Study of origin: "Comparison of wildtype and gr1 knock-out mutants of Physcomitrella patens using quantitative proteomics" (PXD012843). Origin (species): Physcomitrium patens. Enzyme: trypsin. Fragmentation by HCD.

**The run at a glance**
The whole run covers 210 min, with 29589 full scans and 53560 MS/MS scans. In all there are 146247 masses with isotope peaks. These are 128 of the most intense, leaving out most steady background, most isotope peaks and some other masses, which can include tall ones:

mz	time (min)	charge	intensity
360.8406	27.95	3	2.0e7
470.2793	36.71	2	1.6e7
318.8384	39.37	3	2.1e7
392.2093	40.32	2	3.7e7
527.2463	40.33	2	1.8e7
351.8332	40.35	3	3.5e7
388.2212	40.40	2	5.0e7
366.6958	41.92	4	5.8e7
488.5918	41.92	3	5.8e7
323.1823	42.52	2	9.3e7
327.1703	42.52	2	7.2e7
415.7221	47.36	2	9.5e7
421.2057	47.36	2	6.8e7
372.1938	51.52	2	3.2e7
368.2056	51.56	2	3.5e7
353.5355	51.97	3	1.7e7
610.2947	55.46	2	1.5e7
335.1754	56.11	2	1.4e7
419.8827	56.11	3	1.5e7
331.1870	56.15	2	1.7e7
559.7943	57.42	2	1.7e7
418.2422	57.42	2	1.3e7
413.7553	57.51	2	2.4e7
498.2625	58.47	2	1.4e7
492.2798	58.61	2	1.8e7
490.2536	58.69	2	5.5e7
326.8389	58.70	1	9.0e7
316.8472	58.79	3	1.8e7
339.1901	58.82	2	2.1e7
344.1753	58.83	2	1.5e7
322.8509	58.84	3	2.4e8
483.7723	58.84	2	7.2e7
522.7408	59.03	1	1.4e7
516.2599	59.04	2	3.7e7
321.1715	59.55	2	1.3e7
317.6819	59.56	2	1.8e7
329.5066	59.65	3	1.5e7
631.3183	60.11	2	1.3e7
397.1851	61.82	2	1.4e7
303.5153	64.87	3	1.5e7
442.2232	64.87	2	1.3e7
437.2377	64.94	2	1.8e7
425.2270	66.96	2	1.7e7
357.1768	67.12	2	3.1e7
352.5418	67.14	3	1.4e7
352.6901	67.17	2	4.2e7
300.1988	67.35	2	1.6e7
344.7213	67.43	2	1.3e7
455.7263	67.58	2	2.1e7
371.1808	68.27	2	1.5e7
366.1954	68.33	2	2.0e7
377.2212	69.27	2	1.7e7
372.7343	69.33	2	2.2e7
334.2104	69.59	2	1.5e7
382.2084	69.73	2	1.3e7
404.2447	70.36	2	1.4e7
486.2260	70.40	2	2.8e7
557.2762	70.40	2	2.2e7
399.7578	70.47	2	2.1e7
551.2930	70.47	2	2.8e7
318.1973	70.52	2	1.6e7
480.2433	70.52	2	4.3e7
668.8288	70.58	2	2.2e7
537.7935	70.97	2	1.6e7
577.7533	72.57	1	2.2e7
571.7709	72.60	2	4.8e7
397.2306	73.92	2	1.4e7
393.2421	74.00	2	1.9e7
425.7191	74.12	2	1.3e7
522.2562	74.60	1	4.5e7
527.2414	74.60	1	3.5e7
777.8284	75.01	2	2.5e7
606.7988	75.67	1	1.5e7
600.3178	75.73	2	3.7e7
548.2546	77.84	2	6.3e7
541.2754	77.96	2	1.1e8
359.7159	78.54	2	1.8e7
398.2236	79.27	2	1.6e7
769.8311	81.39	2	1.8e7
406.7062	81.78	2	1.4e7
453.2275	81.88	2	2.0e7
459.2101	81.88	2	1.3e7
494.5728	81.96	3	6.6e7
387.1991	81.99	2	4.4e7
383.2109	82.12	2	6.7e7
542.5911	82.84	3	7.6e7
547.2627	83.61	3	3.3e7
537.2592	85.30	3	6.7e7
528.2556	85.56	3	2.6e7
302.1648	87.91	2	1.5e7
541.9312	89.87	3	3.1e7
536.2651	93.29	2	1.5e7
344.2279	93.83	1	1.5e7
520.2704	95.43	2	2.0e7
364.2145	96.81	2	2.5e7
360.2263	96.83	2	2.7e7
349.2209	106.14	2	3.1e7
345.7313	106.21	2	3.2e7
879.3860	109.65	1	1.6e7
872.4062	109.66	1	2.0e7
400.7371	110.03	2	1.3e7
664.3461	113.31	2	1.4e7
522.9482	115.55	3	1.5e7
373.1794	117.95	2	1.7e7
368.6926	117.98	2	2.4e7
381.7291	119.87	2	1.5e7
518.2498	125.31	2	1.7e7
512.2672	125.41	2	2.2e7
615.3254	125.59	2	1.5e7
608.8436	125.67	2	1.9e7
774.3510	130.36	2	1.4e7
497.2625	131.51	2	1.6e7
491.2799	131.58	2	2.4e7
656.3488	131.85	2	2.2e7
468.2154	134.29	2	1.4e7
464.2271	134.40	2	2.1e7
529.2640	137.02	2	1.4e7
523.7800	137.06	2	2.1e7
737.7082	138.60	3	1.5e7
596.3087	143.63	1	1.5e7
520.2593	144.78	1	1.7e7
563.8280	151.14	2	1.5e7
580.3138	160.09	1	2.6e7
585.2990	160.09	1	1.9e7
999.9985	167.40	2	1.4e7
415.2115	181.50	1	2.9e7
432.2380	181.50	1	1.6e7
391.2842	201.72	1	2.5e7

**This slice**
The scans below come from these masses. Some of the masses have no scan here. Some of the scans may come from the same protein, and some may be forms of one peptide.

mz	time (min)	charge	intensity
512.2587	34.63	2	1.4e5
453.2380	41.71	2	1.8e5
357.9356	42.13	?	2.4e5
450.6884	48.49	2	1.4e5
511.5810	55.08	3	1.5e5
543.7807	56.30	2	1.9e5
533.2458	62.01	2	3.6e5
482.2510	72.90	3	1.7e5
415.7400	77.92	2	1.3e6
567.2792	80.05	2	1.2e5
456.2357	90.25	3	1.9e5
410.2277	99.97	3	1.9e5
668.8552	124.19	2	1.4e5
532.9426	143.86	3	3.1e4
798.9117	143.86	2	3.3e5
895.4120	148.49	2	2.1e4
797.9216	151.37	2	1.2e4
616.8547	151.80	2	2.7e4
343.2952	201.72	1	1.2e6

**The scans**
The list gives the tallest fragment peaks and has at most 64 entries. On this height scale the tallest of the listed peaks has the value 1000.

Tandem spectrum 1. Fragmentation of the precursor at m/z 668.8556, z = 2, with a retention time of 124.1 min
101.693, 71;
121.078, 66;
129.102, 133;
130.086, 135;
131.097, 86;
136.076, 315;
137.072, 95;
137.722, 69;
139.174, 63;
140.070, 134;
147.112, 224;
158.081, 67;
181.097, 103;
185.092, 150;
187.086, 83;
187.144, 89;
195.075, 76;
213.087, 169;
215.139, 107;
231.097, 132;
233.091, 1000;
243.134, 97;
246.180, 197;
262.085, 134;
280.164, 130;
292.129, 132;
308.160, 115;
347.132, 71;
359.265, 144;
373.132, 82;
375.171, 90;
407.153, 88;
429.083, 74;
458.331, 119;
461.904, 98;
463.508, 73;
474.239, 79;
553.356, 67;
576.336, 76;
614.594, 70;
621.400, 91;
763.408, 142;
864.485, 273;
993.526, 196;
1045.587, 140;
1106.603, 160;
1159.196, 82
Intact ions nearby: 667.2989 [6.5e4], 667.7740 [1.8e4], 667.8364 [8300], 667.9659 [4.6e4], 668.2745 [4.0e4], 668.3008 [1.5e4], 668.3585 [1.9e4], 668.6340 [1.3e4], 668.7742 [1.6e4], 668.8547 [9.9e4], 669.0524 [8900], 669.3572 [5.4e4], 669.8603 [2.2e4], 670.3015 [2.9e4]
What each peak is: 147.112 [y_1 +K], 246.180 [y_2 +V], 359.265 [y_3 +I], 458.331 [y_4 +V], 621.400 [y_5 +Y], 864.485 [y_7 +DQ], 993.526 [y_8 +E], 1106.603 [y_9 +L], 231.097 [b_2 +ET], 129.102 [y_1-H2O], 130.086 [y_1-NH3], 213.087 [b_2-H2O], 373.132 [EDQ internal], 407.153 [DQY internal], 136.076 [immonium Y]
Shortlist:
1. ETLEDQYVIVK, 0.99
Protein: Legumain prodomain domain-containing protein (LOC112276780, A0A2K1IGG4)

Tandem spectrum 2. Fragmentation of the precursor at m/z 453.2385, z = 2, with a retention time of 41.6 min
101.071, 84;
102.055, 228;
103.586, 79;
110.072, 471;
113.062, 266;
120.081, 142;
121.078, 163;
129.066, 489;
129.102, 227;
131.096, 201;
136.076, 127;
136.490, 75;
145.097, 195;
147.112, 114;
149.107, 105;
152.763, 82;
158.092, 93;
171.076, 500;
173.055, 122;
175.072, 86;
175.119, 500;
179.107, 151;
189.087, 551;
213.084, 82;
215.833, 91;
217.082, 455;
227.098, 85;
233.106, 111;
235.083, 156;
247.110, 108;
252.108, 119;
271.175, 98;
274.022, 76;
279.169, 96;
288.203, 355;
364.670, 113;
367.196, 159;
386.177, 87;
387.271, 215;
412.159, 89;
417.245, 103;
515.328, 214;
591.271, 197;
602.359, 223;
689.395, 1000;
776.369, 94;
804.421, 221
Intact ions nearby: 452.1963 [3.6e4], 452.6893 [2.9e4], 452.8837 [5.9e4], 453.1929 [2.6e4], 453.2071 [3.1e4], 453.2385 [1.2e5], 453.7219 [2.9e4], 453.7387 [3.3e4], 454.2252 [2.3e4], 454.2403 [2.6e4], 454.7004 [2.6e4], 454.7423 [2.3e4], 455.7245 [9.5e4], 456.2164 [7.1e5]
What each peak is: 175.119 [y_1 +R], 288.203 [y_2 +I], 515.328 [y_4 +VQ], 602.359 [y_5 +S], 689.395 [y_6 +S], 217.082 [b_2 +ES], 158.092 [y_1-NH3], 271.175 [y_2-NH3], 102.055 [a_1], 189.087 [a_2], 101.071 [immonium Q]
Shortlist:
1. ESSSVQIR, 0.80
Protein: Uncharacterized protein (LOC112276295, A0A2K1IGC5), if the peptide is right

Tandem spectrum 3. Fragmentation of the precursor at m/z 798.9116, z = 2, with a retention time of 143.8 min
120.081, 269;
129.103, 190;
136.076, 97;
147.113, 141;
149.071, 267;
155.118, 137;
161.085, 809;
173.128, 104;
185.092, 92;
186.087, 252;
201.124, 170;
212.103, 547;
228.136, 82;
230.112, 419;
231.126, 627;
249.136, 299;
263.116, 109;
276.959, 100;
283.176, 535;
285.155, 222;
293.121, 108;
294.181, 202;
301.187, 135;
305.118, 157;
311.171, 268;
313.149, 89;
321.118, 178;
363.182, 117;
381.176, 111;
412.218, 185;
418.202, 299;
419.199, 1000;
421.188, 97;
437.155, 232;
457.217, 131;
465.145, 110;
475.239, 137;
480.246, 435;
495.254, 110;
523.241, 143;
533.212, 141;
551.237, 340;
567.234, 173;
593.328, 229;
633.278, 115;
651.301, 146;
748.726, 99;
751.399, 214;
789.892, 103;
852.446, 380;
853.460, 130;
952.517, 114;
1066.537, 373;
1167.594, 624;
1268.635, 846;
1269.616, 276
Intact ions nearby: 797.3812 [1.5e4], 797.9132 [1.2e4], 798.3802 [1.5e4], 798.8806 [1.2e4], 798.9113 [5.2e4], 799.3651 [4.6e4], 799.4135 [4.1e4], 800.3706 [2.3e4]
What each peak is: 147.113 [y_1 +K], 294.181 [y_2 +F], 480.246 [y_4 +GE], 593.328 [y_5 +I], 751.399 [y_7 +SA], 852.446 [y_8 +T], 1066.537 [y_10 +DV], 1167.594 [y_11 +T], 1268.635 [y_12 +T], 230.112 [b_3 +AGT], 129.103 [y_1-H2O], 212.103 [b_3-H2O], 311.171 [b_4-H2O], 412.218 [b_5-H2O], 120.081 [immonium F]
Shortlist:
1. AGTVTTDVTSAIGEFK, 0.99
Protein: Ribosomal protein (LOC112276879, A0A2K1IG67)

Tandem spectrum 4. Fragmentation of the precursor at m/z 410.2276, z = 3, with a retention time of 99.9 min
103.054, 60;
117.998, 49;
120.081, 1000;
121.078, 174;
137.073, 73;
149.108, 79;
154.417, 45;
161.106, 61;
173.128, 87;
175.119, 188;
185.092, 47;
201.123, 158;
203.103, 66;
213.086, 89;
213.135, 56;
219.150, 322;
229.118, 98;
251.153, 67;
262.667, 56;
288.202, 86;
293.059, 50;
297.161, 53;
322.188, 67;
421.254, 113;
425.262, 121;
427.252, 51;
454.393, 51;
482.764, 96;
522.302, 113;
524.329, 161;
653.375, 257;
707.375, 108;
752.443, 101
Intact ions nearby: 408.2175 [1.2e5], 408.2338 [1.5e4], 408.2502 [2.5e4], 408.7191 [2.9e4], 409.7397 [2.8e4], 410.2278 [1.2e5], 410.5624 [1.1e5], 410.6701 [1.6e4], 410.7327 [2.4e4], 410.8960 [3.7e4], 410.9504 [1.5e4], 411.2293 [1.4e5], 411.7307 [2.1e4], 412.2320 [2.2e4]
What each peak is: 175.119 [y_1 +R], 288.202 [y_2 +I], 425.262 [y_3 +H], 213.135 [y_3^2], 524.329 [y_4 +V], 262.667 [y_4^2], 653.375 [y_5 +E], 752.443 [y_6 +V], 427.252 [y_7^2 +T], 482.764 [y_8-H2O^2], 219.150 [a_2], 173.128 [TV-CO internal], 201.123 [TV internal], 229.118 [VE internal], 120.081 [immonium F]
Shortlist:
1. FVETVEVHIR, 0.99
Protein: Ribosomal protein (LOC112276879, A0A2K1IG67)

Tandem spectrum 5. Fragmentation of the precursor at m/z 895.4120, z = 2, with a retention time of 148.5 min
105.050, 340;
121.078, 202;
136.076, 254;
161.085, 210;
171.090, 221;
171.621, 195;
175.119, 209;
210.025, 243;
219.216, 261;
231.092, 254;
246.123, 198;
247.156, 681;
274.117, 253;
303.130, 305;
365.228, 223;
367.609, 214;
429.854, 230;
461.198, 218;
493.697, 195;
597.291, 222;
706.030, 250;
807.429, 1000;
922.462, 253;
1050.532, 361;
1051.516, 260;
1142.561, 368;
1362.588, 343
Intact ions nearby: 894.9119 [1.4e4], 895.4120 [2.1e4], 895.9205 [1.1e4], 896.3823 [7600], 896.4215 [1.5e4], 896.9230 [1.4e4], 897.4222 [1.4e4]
What each peak is: 175.119 [y_1 +R], 597.291 [y_5], 807.429 [y_7 +PL], 922.462 [y_8 +D], 1050.532 [y_9 +Q], 136.076 [immonium Y]
Shortlist:
1. YEM[Oxidation]EGLQDPLSSFTR via the M+1 peak, 0.90
Protein: Uncharacterized protein (LOC112279995, A0A2K1KUS0)

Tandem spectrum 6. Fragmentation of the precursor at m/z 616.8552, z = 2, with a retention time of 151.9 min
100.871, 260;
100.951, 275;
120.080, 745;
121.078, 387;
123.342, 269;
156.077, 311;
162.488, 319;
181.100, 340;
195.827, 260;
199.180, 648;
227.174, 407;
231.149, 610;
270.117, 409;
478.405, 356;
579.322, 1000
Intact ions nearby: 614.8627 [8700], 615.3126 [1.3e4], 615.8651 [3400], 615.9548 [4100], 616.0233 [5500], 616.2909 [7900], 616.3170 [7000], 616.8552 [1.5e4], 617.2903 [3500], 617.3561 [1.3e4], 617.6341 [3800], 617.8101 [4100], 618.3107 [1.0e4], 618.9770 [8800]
What each peak is: 156.077 [y_1 +H], 270.117 [y_3 +GG], 579.322 [y_6 +PVI], 227.174 [b_2 +LI], 199.180 [a_2]
Shortlist:
1. LIDVNVPVIGGH, 0.75
Protein: malate dehydrogenase (LOC112294408, A0A2K1J2Y5), if the peptide is right

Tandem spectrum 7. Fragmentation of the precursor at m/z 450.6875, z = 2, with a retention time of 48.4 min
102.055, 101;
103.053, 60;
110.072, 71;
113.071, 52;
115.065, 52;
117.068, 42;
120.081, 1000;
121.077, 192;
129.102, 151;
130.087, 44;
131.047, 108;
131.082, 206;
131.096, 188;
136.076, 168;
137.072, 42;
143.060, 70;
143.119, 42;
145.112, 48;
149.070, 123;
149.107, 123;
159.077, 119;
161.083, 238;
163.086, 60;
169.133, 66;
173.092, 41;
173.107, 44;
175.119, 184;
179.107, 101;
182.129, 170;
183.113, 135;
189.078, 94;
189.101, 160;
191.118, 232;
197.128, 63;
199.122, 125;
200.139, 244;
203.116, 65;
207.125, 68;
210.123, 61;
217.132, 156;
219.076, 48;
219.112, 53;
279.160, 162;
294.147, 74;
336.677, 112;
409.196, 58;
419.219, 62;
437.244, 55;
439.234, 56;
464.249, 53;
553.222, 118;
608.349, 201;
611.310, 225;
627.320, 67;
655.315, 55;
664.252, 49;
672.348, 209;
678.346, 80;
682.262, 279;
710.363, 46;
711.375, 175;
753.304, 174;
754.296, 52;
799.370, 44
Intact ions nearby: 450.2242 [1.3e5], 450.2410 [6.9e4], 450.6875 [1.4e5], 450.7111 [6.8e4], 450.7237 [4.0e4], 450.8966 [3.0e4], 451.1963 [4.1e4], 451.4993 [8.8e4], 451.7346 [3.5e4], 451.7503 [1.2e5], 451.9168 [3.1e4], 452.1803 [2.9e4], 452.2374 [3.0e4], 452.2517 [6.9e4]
What each peak is: 175.119 [y_1 +R], 553.222 [y_4 +SC[Carbamidomethyl]M], 682.262 [y_5 +E], 753.304 [y_6 +A], 219.112 [b_2 +FA], 664.252 [y_5-H2O], 191.118 [a_2], 102.055 [immonium E], 120.081 [immonium F]
Shortlist:
1. FAESC[Carbamidomethyl]MR, 0.70
Protein: malate dehydrogenase (LOC112294408, A0A2K1J2Y5), if the peptide is right

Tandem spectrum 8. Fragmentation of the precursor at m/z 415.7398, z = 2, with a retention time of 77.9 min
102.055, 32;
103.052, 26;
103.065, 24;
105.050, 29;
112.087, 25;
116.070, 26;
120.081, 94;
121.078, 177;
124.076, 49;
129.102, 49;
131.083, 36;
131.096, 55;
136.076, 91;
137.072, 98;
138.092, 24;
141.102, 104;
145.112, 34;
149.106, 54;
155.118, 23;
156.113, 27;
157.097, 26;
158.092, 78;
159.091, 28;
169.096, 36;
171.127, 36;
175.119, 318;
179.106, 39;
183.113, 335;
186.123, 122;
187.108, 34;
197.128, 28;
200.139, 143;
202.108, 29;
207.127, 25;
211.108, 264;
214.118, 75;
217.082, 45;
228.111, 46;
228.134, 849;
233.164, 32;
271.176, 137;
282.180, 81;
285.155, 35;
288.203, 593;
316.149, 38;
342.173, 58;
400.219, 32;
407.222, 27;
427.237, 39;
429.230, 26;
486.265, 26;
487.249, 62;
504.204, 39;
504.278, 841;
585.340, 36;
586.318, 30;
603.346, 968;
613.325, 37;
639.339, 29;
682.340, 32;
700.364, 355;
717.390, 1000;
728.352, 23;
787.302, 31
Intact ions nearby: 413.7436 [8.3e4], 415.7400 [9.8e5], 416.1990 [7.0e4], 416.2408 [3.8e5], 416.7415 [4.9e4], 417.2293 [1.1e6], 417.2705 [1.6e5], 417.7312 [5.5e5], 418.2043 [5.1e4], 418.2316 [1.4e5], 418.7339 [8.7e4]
What each peak is: 175.119 [y_1 +R], 288.203 [y_2 +L], 504.278 [y_4 +SE], 603.346 [y_5 +V], 717.390 [y_6 +N], 228.134 [b_2 +IN], 158.092 [y_1-NH3], 271.176 [y_2-NH3], 400.219 [y_3-NH3], 486.265 [y_4-H2O], 487.249 [y_4-NH3], 585.340 [y_5-H2O], 586.318 [y_5-NH3], 700.364 [y_6-NH3], 211.108 [b_2-NH3], 639.339 [b_6-NH3], 200.139 [a_2], 407.222 [p-NH3^2], 169.096 [VS-H2O internal], 186.123 [NV-CO internal], 187.108 [VS internal], 214.118 [NV internal], 217.082 [SE internal], 316.149 [VSE internal], 102.055 [immonium E], 112.087 [immonium R-NH3]
Shortlist:
1. INVSELR, 0.99
Protein: Ribosomal protein (LOC112276879, A0A2K1IG67)

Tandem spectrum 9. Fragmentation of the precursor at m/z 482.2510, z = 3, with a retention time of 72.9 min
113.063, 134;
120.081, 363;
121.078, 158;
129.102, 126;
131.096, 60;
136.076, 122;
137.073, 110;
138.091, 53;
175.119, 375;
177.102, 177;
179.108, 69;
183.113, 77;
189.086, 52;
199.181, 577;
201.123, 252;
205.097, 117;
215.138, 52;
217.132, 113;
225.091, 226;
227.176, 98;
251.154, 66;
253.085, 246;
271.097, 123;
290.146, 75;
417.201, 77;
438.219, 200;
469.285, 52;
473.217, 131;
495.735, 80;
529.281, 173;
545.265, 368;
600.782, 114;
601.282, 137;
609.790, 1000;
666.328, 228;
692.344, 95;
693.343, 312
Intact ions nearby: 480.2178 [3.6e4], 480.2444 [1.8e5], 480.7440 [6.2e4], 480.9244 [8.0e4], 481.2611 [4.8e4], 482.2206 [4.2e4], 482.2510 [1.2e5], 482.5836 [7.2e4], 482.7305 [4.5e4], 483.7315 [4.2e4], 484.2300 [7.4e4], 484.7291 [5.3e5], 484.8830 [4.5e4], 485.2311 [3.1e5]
What each peak is: 175.119 [y_1 +R], 290.146 [y_2 +D], 438.219 [y_7^2], 495.735 [y_8^2 +D], 545.265 [y_9^2 +V], 609.790 [y_10^2 +E], 666.328 [y_11^2 +I], 227.176 [b_2 +LI], 600.782 [y_10-H2O^2], 601.282 [y_10-NH3^2], 199.181 [a_2]
Shortlist:
1. LIEVDNSVREDR, 0.99
Protein: Translocon Sec61/SecY plug domain-containing protein (LOC112285909, A9SSP0)

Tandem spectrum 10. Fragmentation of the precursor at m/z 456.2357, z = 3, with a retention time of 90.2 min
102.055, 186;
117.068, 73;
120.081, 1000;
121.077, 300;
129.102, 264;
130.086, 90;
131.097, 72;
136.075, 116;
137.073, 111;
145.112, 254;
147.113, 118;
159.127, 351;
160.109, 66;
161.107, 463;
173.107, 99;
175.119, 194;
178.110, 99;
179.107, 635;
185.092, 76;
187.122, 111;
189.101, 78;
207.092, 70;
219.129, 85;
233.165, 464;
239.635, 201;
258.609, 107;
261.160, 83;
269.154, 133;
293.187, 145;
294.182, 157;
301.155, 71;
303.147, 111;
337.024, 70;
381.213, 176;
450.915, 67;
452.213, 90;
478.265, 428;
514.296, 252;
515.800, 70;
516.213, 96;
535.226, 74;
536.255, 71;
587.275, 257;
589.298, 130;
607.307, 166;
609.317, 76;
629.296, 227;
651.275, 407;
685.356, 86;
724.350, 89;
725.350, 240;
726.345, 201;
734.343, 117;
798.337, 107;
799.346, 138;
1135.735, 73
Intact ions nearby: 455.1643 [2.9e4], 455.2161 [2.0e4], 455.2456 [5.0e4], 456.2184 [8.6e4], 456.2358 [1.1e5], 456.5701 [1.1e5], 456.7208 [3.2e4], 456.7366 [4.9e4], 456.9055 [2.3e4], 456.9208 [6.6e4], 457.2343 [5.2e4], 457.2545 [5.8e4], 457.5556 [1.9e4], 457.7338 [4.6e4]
What each peak is: 147.113 [y_1 +K], 294.182 [y_2 +F], 381.213 [y_3 +S], 478.265 [y_4 +P], 239.635 [y_4^2], 607.307 [y_5 +E], 129.102 [y_1-H2O], 130.086 [y_1-NH3], 589.298 [y_5-H2O], 185.092 [b_3-H2O^2], 516.213 [b_4-H2O], 258.609 [b_4-H2O^2], 629.296 [b_5-H2O], 102.055 [a_1], 120.081 [immonium F]
Shortlist:
1. EKEM[Oxidation]ILEPSFK, 0.95
Protein: NTMC2Type1.1 protein (NTMC2Type1.1, A0JJW9)

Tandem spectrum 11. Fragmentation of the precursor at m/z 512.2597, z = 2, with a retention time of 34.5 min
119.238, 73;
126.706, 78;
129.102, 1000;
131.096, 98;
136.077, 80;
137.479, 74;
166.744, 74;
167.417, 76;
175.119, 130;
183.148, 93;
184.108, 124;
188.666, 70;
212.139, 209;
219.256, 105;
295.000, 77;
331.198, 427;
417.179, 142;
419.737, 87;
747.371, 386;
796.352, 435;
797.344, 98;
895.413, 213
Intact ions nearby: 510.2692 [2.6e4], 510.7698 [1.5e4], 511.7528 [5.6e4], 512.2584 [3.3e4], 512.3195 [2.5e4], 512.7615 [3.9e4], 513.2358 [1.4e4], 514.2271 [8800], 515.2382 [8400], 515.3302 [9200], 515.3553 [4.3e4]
What each peak is: no assignments
Shortlist: not identified

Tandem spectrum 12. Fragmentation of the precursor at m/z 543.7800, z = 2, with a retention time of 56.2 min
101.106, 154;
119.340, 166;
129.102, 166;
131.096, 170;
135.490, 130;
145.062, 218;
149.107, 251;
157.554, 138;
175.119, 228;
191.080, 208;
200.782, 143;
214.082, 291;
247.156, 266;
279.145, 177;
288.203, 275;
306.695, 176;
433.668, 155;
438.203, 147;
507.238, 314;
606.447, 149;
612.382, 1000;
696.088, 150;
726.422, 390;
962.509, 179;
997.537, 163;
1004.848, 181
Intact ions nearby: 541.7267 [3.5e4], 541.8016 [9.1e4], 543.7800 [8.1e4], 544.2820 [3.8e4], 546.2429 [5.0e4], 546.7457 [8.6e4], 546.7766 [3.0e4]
What each peak is: 175.119 [y_1 +R], 288.203 [y_2 +I], 612.382 [y_5 +PNI], 306.695 [y_5^2], 726.422 [y_6 +N], 145.062 [b_2 +GS], 214.082 [b_3-H2O]
Shortlist:
1. GSSENPNIIR, 0.99
Protein: Uncharacterized protein (LOC112279995, A0A2K1KUS0)

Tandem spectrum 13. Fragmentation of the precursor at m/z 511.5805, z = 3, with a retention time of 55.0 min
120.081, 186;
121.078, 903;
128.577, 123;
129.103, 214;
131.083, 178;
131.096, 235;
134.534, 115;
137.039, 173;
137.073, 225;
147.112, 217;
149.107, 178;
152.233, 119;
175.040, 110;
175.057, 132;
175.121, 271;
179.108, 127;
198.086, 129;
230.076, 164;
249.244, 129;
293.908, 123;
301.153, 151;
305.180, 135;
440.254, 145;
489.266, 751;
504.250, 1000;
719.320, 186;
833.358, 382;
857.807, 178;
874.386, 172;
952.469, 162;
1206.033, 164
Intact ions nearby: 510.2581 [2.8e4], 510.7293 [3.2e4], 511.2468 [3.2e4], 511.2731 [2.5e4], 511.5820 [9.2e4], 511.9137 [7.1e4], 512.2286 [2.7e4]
What each peak is: 147.112 [y_1 +K], 305.180 [y_3 +AS], 489.266 [y_5 +PS], 719.320 [y_7 +DD], 833.358 [y_8 +N], 504.250 [b_4], 301.153 [b_5^2 +P], 129.103 [y_1-H2O]
Shortlist:
1. KM[Oxidation]DIPVNDDPSASK, 0.99
Protein: NTMC2Type1.1 protein (NTMC2Type1.1, A0JJW9)

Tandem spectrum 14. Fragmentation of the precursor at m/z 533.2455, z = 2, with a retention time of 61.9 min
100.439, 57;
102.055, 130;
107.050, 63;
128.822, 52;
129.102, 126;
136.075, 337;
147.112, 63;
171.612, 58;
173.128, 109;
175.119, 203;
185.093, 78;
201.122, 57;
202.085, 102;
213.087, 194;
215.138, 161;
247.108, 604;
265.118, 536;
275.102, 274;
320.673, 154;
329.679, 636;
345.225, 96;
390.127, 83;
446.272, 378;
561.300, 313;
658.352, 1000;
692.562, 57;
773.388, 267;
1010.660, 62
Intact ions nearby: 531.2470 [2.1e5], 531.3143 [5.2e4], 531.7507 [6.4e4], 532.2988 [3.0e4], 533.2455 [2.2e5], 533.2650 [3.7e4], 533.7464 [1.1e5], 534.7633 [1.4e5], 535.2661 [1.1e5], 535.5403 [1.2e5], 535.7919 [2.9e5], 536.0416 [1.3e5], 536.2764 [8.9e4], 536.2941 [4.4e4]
What each peak is: 175.119 [y_1 +R], 345.225 [y_3 +AV], 446.272 [y_4 +T], 561.300 [y_5 +D], 658.352 [y_6 +P], 329.679 [y_6^2], 320.673 [y_6-H2O^2], 275.102 [b_2-H2O], 390.127 [b_3-H2O], 102.055 [a_1], 265.118 [a_2], 185.093 [DP-CO internal], 213.087 [DP internal], 136.075 [immonium Y]
Shortlist:
1. EYDPDTAVR, 0.99
Protein: Ribosomal protein (LOC112276879, A0A2K1IG67)

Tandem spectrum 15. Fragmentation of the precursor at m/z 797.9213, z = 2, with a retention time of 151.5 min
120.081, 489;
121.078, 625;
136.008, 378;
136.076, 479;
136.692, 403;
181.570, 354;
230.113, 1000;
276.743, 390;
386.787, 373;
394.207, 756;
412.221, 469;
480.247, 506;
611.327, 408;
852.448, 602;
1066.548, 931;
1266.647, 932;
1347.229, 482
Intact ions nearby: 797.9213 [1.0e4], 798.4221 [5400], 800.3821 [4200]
What each peak is: 480.247 [y_4], 852.448 [y_8], 1066.548 [y_10 +DV], 1266.647 [y_12 +TV], 230.113 [b_3 +AGT], 412.221 [b_5-H2O], 120.081 [immonium F]
Shortlist:
1. AGTVTVDVTSAIGEFK, 0.90
Protein: a variant or close relative of Ribosomal protein (LOC112276879, A0A2K1IG67)

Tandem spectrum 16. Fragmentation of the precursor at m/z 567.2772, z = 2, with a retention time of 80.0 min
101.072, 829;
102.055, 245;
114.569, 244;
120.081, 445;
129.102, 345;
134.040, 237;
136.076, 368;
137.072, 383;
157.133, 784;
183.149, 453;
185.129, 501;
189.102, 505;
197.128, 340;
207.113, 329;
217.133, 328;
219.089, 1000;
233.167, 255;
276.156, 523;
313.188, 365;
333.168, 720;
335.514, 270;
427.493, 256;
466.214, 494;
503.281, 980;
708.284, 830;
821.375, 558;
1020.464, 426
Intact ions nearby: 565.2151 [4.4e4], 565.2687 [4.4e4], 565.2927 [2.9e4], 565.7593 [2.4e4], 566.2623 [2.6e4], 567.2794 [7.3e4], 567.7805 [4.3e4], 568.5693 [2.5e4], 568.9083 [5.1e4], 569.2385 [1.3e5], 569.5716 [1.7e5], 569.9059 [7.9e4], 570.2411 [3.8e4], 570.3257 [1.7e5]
What each peak is: 276.156 [y_2 +EK], 708.284 [y_6], 821.375 [y_7 +L], 1020.464 [y_9 +AQ], 185.129 [b_2 +IA], 313.188 [b_3 +Q], 129.102 [y_1-H2O], 466.214 [y_8-H2O^2], 157.133 [a_2], 101.072 [immonium Q], 102.055 [immonium E]
Shortlist:
1. IAQLGEMDEK, 0.99
Protein: NTMC2Type1.1 protein (NTMC2Type1.1, A0JJW9)

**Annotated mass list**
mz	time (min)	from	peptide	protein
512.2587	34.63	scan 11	unassigned	-
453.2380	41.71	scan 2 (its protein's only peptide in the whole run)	ESSSVQIR (uncertain)	Uncharacterized protein (A0A2K1IGC5), if the peptide is right (rests on one peptide)
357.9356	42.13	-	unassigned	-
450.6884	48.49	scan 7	FAESC[Carbamidomethyl]MR (uncertain)	malate dehydrogenase (A0A2K1J2Y5), if the peptide is right
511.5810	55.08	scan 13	KM[Oxidation]DIPVNDDPSASK	NTMC2Type1.1
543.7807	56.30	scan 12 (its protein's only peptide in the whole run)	GSSENPNIIR	Uncharacterized protein (A0A2K1KUS0) (rests on one peptide)
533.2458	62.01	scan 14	EYDPDTAVR	Ribosomal protein (A0A2K1IG67)
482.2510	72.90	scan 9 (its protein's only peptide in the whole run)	LIEVDNSVREDR	Translocon Sec61/SecY plug domain-containing protein (A9SSP0) (rests on one peptide)
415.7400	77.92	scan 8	INVSELR	Ribosomal protein (A0A2K1IG67)
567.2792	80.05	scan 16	IAQLGEMDEK	NTMC2Type1.1
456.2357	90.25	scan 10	EKEM[Oxidation]ILEPSFK	NTMC2Type1.1
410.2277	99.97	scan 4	FVETVEVHIR	Ribosomal protein (A0A2K1IG67)
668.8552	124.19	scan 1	ETLEDQYVIVK	Legumain prodomain domain-containing protein (A0A2K1IGG4)
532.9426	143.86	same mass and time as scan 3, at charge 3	AGTVTTDVTSAIGEFK	Ribosomal protein (A0A2K1IG67)
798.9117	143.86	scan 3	AGTVTTDVTSAIGEFK	Ribosomal protein (A0A2K1IG67)
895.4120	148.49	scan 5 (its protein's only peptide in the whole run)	YEM[Oxidation]EGLQDPLSSFTR via the M+1 peak	Uncharacterized protein (A0A2K1KUS0) (rests on one peptide)
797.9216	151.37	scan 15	AGTVTVDVTSAIGEFK	a variant or close relative of Ribosomal protein (A0A2K1IG67)
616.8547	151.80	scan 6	LIDVNVPVIGGH (uncertain)	malate dehydrogenase (A0A2K1J2Y5), if the peptide is right
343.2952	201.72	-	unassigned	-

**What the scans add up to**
- Scans 3, 4, 8, 14 and 15: 5 peptides of Ribosomal protein (LOC112276879, A0A2K1IG67) or of its close relatives.
- Scans 5 and 12: 2 peptides of Uncharacterized protein (LOC112279995, A0A2K1KUS0). These scans cover residues 167-176 and 742-756 of its 784 residues.
- Scans 10, 13 and 16: 3 peptides of NTMC2Type1.1 protein (NTMC2Type1.1, A0JJW9). These scans cover residues 41-50, 137-147 and 243-256 of its 538 residues.